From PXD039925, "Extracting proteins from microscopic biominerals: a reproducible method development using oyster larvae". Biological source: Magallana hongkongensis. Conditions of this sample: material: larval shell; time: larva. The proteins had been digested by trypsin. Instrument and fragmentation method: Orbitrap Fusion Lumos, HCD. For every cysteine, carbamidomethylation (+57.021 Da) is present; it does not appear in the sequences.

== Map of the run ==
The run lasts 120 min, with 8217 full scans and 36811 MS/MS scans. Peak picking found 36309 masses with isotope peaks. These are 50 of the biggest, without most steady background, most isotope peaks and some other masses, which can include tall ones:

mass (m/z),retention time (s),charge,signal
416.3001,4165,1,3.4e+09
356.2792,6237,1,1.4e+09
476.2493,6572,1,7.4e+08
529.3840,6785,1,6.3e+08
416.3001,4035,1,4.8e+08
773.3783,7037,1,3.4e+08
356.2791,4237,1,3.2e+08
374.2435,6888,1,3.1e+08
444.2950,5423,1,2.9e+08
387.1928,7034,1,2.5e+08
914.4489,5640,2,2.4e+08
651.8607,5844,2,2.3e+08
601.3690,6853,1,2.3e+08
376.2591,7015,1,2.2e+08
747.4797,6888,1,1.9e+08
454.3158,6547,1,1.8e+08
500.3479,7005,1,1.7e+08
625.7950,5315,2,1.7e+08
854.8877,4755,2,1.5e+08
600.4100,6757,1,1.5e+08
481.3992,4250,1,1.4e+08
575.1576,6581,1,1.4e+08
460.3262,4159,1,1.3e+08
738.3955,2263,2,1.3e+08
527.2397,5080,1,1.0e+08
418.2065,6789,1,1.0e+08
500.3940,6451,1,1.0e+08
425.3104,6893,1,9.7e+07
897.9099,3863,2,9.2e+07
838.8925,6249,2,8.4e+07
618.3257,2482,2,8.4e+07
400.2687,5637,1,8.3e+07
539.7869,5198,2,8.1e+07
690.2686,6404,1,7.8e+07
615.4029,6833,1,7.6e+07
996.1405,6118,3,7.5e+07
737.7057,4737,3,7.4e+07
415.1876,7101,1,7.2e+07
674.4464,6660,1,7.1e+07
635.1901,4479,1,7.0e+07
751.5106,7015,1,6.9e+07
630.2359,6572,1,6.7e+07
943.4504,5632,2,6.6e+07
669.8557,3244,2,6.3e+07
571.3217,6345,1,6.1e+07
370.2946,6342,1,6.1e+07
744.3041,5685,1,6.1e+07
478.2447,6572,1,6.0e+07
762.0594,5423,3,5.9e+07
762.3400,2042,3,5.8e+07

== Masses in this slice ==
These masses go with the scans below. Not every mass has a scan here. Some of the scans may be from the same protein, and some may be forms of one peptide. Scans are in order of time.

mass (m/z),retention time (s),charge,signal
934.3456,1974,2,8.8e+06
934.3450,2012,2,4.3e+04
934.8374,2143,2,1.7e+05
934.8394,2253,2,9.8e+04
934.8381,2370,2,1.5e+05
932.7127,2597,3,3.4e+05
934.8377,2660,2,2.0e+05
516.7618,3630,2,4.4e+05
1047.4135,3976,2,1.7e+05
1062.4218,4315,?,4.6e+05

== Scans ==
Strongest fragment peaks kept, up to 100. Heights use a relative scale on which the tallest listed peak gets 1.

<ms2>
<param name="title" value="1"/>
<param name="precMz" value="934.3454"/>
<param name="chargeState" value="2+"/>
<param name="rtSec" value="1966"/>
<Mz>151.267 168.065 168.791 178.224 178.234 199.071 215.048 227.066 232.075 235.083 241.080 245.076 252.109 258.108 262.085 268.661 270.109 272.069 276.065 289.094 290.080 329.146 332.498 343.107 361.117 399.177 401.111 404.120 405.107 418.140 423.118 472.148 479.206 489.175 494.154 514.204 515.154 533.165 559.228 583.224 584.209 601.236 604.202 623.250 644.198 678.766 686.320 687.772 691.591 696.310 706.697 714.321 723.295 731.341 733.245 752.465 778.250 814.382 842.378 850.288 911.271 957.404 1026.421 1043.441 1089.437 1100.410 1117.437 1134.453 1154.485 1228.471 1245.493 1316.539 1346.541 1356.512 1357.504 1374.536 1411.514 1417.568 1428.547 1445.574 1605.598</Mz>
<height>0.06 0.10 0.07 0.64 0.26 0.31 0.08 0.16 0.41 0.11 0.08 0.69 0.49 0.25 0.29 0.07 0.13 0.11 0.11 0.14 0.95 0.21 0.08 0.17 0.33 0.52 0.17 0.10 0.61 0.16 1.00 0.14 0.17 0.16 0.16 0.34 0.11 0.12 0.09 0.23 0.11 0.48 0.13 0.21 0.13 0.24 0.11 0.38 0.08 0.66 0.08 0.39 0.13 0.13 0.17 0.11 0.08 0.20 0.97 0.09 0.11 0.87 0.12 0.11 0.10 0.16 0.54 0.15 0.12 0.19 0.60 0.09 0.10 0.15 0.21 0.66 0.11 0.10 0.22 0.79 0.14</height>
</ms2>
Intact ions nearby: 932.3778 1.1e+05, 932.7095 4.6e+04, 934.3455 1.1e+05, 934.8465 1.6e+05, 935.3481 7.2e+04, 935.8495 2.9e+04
Candidates, best first:
1) NHFDSLQDCQEACED - 99%
From: BPTI/Kunitz inhibitor domain-containing protein (A0A8W8JQQ5, Magallana gigas)
Annotated peaks: y3 = 423.118, b7 = 842.378, internal CE = 290.080, b8 = 957.404, b12 = 1445.574, y2-H2O = 245.076, b6-H2O = 696.310, b11 = 1374.536, y3-H2O = 405.107, b10 = 1245.493, b9 = 1117.437, b3 = 399.177, b2 = 252.109, b5 = 601.236, internal AC = 232.075, b6 = 714.321, b11²⁺ = 687.772, b4 = 514.204, internal EAC = 361.117, internal CE-CO = 262.085, internal QE = 258.108, b11-H2O²⁺ = 678.766, b5-H2O = 583.224, b12-NH3 = 1428.547, b11-NH3 = 1357.504, internal QEA = 329.146, b10²⁺ = 623.250, a7 = 814.382, b10-NH3 = 1228.471, y6-H2O = 733.245, internal EAC-H2O = 343.107, b8²⁺ = 479.206, b9-NH3 = 1100.410, internal CQEA = 489.175, internal CQE = 418.140, y4 = 494.154, internal CQ = 289.094, b13 = 1605.598, b12²⁺ = 723.295, internal DCQE = 533.165, a6 = 686.320, b2-NH3 = 235.083, internal CE-H2O = 272.069, internal DC = 276.065, b5-NH3 = 584.209, a11 = 1346.541, internal QDC = 404.120, a9 = 1089.437

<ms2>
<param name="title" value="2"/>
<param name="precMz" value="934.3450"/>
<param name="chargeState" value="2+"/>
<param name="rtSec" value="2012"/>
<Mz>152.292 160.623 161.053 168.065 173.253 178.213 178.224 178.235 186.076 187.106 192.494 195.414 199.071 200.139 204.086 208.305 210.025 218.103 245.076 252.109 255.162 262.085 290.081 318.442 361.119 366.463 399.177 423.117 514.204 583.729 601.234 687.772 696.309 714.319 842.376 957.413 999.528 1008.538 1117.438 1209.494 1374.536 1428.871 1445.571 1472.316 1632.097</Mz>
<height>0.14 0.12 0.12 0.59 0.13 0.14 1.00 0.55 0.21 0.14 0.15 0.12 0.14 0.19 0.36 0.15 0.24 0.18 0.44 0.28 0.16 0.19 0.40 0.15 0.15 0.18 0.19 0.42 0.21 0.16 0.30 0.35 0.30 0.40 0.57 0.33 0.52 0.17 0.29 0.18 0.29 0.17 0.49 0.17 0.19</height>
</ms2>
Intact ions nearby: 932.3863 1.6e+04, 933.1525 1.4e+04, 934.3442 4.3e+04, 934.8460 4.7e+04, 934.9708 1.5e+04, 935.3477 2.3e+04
Same precursor as scan 1. Recurring here: scan 1's b6, b7, b8, b9, b11, b11²⁺, b12 and y3.
Candidates, best first:
1) NHFDSLQDCQEACED - 99%
From: BPTI/Kunitz inhibitor domain-containing protein (A0A8W8JQQ5, Magallana gigas)
Annotated peaks: b7 = 842.376, b12 = 1445.571, y2-H2O = 245.076, y3 = 423.117, b6 = 714.319, b11²⁺ = 687.772, b8 = 957.413, b5 = 601.234, b6-H2O = 696.309, b9 = 1117.438, b11 = 1374.536, b2 = 252.109, b4 = 514.204, b3 = 399.177, internal EAC = 361.119

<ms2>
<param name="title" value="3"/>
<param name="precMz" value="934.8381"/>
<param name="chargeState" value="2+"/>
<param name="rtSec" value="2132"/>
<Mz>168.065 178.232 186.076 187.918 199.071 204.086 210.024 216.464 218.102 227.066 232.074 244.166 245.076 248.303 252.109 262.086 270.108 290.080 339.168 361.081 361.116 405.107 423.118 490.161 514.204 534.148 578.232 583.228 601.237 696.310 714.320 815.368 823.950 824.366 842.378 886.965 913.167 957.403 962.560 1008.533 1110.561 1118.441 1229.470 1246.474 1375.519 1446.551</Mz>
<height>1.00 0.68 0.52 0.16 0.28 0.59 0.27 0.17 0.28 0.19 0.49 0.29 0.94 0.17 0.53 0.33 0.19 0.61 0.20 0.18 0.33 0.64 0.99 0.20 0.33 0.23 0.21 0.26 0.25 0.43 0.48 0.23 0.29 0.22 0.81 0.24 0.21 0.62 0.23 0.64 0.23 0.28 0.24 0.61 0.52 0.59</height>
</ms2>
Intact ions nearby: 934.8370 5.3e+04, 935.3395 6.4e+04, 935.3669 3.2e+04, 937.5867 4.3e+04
Against scan 1, this peptide measures about 0.99 Da heavier. The peaks in common include that scan's b2, b4, b5, b6, b7, b8 and y3. Moved by the same mass: that scan's b10 to 1246.474, b11 to 1375.519, b12 to 1446.551.
Candidates, best first:
1) NHFDSLQDCQ[Deamidated]EACED - 99%
From: BPTI/Kunitz inhibitor domain-containing protein (A0A8W8JQQ5, Magallana gigas)
Annotated peaks: y3 = 423.118, y2-H2O = 245.076, b7 = 842.378, y3-H2O = 405.107, b8 = 957.403, internal CQ[Deamidated] = 290.080, b10 = 1246.474, b12 = 1446.551, b2 = 252.109, b11 = 1375.519, internal AC = 232.074, b6 = 714.320, b6-H2O = 696.310, internal CQ[Deamidated]-CO = 262.086, internal EAC = 361.116, b4 = 514.204, b5-H2O = 583.228, b5 = 601.237, internal DCQ[Deamidated]E = 534.148, b7-H2O = 824.366, internal CQ[Deamidated]EA = 490.161

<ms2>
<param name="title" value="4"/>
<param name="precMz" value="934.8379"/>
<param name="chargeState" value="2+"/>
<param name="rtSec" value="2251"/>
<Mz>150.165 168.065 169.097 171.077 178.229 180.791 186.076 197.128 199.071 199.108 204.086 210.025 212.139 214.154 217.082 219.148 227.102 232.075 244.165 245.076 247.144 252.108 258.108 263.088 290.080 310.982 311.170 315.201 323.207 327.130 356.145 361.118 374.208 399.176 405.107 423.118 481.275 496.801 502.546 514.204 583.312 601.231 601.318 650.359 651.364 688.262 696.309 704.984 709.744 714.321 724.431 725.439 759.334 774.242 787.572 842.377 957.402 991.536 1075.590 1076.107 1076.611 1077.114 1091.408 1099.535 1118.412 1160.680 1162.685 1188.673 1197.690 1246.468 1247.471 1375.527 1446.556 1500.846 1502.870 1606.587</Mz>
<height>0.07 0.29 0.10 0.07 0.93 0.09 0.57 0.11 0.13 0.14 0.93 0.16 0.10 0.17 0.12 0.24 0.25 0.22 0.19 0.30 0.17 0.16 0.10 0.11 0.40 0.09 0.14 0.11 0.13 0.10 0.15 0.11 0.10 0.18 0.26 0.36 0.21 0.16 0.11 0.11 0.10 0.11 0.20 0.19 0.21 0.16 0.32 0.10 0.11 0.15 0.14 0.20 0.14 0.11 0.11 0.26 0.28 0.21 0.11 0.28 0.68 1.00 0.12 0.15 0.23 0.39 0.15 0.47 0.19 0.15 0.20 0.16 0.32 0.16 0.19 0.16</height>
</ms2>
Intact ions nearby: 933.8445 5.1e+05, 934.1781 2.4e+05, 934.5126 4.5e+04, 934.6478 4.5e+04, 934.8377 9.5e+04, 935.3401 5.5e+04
The same precursor as scan 3, but 2 min later. Shared peaks include that scan's b5, b6, b7, b8, b10, b11, b12 and y3.
Candidates, best first:
1) NHFDSLQDCQ[Deamidated]EACED - 98%
From: BPTI/Kunitz inhibitor domain-containing protein (A0A8W8JQQ5, Magallana gigas)
Annotated peaks: y3 = 423.118, b12 = 1446.556, b6-H2O = 696.309, y2-H2O = 245.076, b8 = 957.402, y3-H2O = 405.107, b7 = 842.377, b10 isotope = 1247.471, b3 = 399.176, b13 = 1606.587, b2 = 252.108, b11²⁺ = 688.262, b11 = 1375.527, b6 = 714.321, b10 = 1246.468, b4 = 514.204, b5 = 601.231, internal EAC = 361.118, y2 = 263.088

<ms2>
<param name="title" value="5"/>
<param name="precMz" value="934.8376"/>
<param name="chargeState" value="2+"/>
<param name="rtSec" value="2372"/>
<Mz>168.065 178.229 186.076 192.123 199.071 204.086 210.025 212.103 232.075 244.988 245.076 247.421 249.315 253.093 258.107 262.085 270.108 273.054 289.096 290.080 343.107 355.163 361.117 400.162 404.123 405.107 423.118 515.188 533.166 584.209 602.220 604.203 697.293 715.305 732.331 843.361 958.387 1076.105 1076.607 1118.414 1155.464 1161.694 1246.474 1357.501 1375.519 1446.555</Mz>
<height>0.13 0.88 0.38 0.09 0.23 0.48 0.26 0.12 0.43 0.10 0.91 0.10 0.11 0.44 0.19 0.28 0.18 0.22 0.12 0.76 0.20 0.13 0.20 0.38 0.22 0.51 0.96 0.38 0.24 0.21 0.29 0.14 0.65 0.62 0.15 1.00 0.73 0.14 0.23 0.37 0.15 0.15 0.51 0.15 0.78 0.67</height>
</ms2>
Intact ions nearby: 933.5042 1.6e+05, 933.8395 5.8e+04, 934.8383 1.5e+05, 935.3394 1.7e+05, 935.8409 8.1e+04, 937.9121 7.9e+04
The same precursor as scan 4, but 2 min later. A modification may sit on another residue here, which would move the fragments between the two sites. Shared peaks include that scan's b10, b11, b12 and y3.
Candidates, best first:
1) N[Deamidated]HFDSLQDCQEACED - 99%
From: BPTI/Kunitz inhibitor domain-containing protein (A0A8W8JQQ5, Magallana gigas)
Annotated peaks: b7 = 843.361, y3 = 423.118, y2-H2O = 245.076, b11 = 1375.519, internal CE = 290.080, b8 = 958.387, b12 = 1446.555, b6-H2O = 697.293, b6 = 715.305, b10 = 1246.474, y3-H2O = 405.107, b2 = 253.093, internal AC = 232.075, b3 = 400.162, b4 = 515.188, b9 = 1118.414, b5 = 602.220, internal CE-CO = 262.085, internal DCQE = 533.166, internal QDC = 404.123, b5-H2O = 584.209, internal EAC = 361.117, internal EAC-H2O = 343.107, internal QE = 258.107, b11-H2O = 1357.501, internal CQ = 289.096

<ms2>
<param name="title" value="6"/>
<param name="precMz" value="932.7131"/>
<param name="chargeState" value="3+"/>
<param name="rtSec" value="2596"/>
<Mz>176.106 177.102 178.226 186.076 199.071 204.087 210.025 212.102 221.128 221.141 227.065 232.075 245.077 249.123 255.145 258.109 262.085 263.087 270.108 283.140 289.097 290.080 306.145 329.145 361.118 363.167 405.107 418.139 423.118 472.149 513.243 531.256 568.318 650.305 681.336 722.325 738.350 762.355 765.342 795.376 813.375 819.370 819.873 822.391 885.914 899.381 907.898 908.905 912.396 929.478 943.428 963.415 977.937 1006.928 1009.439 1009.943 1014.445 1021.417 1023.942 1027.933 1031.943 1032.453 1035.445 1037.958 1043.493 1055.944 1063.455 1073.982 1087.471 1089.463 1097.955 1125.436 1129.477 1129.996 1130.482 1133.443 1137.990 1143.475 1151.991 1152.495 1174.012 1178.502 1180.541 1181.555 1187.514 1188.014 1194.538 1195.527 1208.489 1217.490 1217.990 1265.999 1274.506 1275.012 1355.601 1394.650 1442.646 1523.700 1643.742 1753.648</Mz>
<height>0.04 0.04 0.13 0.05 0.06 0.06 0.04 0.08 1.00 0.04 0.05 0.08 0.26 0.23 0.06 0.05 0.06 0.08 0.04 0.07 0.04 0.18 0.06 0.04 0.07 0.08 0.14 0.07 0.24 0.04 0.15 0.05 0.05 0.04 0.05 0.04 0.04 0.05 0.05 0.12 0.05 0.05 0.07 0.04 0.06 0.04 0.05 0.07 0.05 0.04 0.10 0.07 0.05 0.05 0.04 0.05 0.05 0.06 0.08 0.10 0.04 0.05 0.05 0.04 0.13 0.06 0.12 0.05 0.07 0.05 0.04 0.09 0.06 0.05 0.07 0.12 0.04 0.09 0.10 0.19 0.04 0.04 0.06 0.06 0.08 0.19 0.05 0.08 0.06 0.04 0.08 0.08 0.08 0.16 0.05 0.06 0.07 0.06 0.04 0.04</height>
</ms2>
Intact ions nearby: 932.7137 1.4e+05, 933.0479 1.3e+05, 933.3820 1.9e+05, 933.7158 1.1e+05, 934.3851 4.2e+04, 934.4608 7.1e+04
Relative to scan 4, this peptide measures about 927.46 Da heavier. The peaks in common include that scan's y2 and y3. Shifted by that mass, divided by the ion's charge: scan 4's b11²⁺ to 1151.991 (b21²⁺ here).
Candidates, best first:
1) TFGGPAPSGRN[Deamidated]HFDSLQDCQEACED - 95%
From: BPTI/Kunitz inhibitor domain-containing protein (A0A8W8JQQ5, Magallana gigas)
Annotated peaks: a2 = 221.128, y2-H2O = 245.077, y3 = 423.118, b2 = 249.123, b22²⁺ isotope = 1188.014, b21²⁺ isotope = 1152.495, internal CE = 290.080, y23²⁺ isotope = 1275.012, b6-H2O = 513.243, y3-H2O = 405.107, b11 = 1043.493, y19²⁺ = 1133.443, b21²⁺ = 1151.991, b18²⁺ = 943.428, b21-NH3²⁺ = 1143.475, internal AC = 232.075, y21²⁺ isotope = 1217.990, y23²⁺ = 1274.506, y23-NH3²⁺ = 1265.999, internal GGP = 212.102, y2 = 263.087, b4 = 363.167, b22²⁺ = 1187.514, internal GGPA = 283.140, b20²⁺ = 1087.471, b14 = 1442.646, internal CQE = 418.139, internal EAC = 361.118, b17²⁺ = 885.914, b3 = 306.145, y21-H2O²⁺ = 1208.489, internal CE-CO = 262.085, b12 = 1180.541, b15²⁺ = 765.342, b19-H2O²⁺ = 1014.445, b16-NH3²⁺ = 813.375, internal QE = 258.109, b6 = 531.256, b22-H2O²⁺ = 1178.502, internal QEA = 329.145, internal CQ = 289.097, internal PSGRN[Deamidated]H = 650.305, y21²⁺ = 1217.490, y14 = 1753.648

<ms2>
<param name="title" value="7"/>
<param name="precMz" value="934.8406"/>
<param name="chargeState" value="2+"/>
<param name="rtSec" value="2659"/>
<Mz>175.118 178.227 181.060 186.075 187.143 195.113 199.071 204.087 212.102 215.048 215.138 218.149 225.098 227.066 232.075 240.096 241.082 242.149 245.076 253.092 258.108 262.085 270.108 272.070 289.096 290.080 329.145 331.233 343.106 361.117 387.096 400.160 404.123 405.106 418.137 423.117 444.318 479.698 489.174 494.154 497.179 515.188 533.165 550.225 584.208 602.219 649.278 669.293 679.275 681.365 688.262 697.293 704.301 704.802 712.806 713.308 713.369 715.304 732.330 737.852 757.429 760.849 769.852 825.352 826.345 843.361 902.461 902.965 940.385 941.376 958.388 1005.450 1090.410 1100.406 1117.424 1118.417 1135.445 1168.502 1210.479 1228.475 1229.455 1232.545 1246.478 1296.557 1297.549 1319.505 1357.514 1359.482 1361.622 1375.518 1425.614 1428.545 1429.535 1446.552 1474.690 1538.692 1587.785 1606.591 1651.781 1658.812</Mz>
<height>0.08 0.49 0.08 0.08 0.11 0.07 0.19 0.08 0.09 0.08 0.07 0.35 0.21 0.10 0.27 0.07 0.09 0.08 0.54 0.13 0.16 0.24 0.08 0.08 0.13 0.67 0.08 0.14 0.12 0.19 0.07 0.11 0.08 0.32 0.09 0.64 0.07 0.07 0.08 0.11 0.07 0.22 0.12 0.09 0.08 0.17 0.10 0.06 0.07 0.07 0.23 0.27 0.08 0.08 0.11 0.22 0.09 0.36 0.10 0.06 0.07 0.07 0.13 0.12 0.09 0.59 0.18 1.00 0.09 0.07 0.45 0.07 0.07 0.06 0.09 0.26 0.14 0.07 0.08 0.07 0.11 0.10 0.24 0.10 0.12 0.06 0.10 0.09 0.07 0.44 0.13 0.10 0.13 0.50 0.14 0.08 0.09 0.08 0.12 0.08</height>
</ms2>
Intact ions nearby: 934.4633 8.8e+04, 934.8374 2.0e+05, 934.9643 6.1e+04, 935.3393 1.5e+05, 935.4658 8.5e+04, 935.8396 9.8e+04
The same precursor as scan 3, but 9 min later. A modification may sit on another residue here, which would move the fragments between the two sites. Recurring here: scan 3's b10, b11, b12 and y3.
Candidates, best first:
1) N[Deamidated]HFDSLQDCQEACED - 98%
From: BPTI/Kunitz inhibitor domain-containing protein (A0A8W8JQQ5, Magallana gigas)
Annotated peaks: internal CE = 290.080, y3 = 423.117, b7 = 843.361, y2-H2O = 245.076, b12 = 1446.552, b8 = 958.388, b11 = 1375.518, b6 = 715.304, y3-H2O = 405.106, b6-H2O = 697.293, internal AC = 232.075, b9 = 1118.417, internal CE-CO = 262.085, b10 = 1246.478, b11²⁺ = 688.262, b4 = 515.188, a2 = 225.098, internal EAC = 361.117, b5 = 602.219, internal QE = 258.108, b2 = 253.092, internal CQ = 289.096, b12-NH3 = 1429.535, b7-H2O = 825.352, internal EAC-H2O = 343.106, internal DCQE = 533.165, b3 = 400.160, y4 = 494.154, b10-NH3 = 1229.455, b11-H2O = 1357.514, b12-H2O = 1428.545, internal CQE = 418.137, b8-H2O = 940.385, internal CE-H2O = 272.070, internal CQEA = 489.174, internal QDC = 404.123, b5-H2O = 584.208, b13 = 1606.591, internal LQ = 242.149, internal QEA = 329.145, b10-H2O = 1228.475, internal QE-H2O = 240.096, b8²⁺ = 479.698, b4-H2O = 497.179, b9-H2O = 1100.406

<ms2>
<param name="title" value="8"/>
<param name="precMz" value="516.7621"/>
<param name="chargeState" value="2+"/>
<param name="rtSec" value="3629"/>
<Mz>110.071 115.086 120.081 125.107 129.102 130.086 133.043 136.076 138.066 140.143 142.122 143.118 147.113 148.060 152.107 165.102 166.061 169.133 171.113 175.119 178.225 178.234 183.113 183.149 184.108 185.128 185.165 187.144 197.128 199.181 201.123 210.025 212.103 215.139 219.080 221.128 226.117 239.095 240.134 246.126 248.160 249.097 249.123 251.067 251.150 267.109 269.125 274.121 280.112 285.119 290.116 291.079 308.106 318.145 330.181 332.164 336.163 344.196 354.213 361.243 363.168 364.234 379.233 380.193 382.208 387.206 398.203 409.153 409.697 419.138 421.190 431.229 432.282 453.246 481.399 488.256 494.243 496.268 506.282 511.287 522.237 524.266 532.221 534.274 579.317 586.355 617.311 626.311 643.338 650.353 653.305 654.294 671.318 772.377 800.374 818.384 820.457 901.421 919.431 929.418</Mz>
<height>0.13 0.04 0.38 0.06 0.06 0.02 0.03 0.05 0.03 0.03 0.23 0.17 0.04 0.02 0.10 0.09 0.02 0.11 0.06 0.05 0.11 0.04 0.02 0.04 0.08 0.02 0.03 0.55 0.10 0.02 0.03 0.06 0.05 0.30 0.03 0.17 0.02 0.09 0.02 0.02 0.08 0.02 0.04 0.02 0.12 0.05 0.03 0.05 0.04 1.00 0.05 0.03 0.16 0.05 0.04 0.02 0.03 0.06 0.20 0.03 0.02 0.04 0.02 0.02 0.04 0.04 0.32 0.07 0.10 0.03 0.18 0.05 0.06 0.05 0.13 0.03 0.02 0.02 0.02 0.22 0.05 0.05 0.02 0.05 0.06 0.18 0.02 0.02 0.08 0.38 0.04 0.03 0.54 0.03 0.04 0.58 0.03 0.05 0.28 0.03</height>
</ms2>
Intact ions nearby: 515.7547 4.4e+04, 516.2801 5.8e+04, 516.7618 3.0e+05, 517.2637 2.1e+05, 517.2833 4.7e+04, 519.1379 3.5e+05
Candidates, best first:
1) LTFCIIHE - 99%
From: Uncharacterized protein (CGI_10004873, K1Q8D6, Magallana gigas)
Annotated peaks: y2 = 285.119, y6 = 818.384, a2 = 187.144, y5 = 671.318, imm(F) = 120.081, y3 = 398.203, b2 = 215.139, y7 = 919.431, y4 = 511.287, internal FCI = 421.190, internal TF-CO = 221.128, internal FC = 308.106, imm(H) = 110.071, internal IH = 251.150, y6²⁺ = 409.697, b2-H2O = 197.128, internal TFC = 409.153, b3-H2O = 344.196, internal CIIH = 524.266, b4 = 522.237, y7-H2O = 901.421, y2-H2O = 267.109, internal FCII = 534.274, internal CI = 274.121, internal TF = 249.123, y6-H2O = 800.374, internal FC-CO = 280.112, internal IIH = 364.234, y5-H2O = 653.305, internal CII = 387.206, imm(C(cam)) = 133.043, y5²⁺ = 336.163, a4 = 494.243, internal CI-CO = 246.126, b5-H2O = 617.311, y3-H2O = 380.193, y1 = 148.060

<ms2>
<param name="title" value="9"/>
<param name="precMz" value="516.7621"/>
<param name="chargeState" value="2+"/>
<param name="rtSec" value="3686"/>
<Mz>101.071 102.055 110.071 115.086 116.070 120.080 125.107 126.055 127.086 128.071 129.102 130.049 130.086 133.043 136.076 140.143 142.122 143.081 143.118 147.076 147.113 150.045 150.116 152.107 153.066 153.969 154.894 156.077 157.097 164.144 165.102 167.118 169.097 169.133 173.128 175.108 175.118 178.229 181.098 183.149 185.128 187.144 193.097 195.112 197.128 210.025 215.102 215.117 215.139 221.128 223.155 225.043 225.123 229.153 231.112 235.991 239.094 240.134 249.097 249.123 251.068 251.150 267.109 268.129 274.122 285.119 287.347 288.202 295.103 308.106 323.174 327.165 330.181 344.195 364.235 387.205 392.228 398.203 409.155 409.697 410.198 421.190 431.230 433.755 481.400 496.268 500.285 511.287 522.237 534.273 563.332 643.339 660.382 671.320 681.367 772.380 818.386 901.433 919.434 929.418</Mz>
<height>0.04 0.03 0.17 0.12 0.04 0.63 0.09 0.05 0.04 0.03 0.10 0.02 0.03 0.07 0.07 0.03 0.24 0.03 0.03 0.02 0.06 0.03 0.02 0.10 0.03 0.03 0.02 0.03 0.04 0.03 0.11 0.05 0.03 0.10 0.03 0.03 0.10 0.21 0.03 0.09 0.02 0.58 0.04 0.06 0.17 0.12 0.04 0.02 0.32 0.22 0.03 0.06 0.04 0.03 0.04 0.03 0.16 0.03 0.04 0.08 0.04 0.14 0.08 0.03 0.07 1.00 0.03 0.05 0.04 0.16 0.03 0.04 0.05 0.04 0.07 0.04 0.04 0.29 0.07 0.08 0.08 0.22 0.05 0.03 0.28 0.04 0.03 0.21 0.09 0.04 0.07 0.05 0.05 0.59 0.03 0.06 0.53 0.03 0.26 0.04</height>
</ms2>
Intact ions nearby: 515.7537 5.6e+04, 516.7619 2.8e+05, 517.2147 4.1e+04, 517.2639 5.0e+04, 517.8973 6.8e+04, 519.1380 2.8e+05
The same precursor as scan 8. The peaks in common include that scan's b4, y2, y3, y4, y5, y6, y6²⁺ and y7.
Candidates, best first:
1) LTFCIIHE - 99%
From: Uncharacterized protein (CGI_10004873, K1Q8D6, Magallana gigas)
Annotated peaks: y2 = 285.119, imm(F) = 120.080, y5 = 671.320, a2 = 187.144, y6 = 818.386, b2 = 215.139, y3 = 398.203, y7 = 919.434, internal FCI = 421.190, internal TF-CO = 221.128, y4 = 511.287, imm(H) = 110.071, b2-H2O = 197.128, internal FC = 308.106, internal IH = 251.150, b4 = 522.237, y6²⁺ isotope = 410.198, y2-H2O = 267.109, internal TF = 249.123, y6²⁺ = 409.697, imm(C(cam)) = 133.043, internal IIH = 364.235, internal TFC = 409.155, internal CI = 274.122, internal CII = 387.205, internal FCII = 534.273, internal TF-H2O = 231.112, b3-H2O = 344.195, internal IH-CO = 223.155, imm(E) = 102.055, y1-H2O = 130.049

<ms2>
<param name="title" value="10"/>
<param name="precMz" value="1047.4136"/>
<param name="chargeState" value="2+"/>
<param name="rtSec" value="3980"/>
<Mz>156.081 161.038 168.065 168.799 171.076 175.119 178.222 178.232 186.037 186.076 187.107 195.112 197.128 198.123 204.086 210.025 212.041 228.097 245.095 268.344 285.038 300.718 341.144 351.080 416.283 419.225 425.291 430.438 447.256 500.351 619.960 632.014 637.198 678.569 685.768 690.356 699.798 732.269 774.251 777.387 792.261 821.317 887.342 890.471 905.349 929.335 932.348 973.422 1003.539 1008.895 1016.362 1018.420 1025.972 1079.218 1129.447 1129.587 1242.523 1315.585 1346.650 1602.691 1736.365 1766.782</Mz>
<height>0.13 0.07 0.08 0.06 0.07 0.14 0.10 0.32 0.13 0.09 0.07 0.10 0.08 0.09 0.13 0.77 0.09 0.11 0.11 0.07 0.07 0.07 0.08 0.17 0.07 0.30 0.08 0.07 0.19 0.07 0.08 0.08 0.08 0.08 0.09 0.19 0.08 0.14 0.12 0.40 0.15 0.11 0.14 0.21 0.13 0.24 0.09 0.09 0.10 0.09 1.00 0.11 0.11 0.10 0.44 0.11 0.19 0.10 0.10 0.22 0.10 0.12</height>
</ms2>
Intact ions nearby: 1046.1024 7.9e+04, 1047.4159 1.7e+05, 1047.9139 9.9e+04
Candidates, best first: no reliable match

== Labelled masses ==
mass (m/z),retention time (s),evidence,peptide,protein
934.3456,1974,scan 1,NHFDSLQDCQEACED,BPTI/Kunitz inhibitor domain-containing protein (A0A8W8JQQ5)
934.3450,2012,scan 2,NHFDSLQDCQEACED,BPTI/Kunitz inhibitor domain-containing protein (A0A8W8JQQ5)
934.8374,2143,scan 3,NHFDSLQDCQ[Deamidated]EACED,BPTI/Kunitz inhibitor domain-containing protein (A0A8W8JQQ5)
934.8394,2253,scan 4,NHFDSLQDCQ[Deamidated]EACED,BPTI/Kunitz inhibitor domain-containing protein (A0A8W8JQQ5)
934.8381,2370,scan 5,N[Deamidated]HFDSLQDCQEACED,BPTI/Kunitz inhibitor domain-containing protein (A0A8W8JQQ5)
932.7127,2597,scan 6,TFGGPAPSGRN[Deamidated]HFDSLQDCQEACED,BPTI/Kunitz inhibitor domain-containing protein (A0A8W8JQQ5)
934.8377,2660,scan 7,N[Deamidated]HFDSLQDCQEACED,BPTI/Kunitz inhibitor domain-containing protein (A0A8W8JQQ5)
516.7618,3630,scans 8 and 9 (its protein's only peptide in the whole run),LTFCIIHE,Uncharacterized protein (K1Q8D6) (rests on one peptide)
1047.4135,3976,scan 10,unknown,-
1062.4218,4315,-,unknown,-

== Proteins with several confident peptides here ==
- Scans 1, 2, 3, 4, 5, 6 and 7: 2 peptides of BPTI/Kunitz inhibitor domain-containing protein (A0A8W8JQQ5, Magallana gigas). These scans cover residues 53-77 of its 77 residues.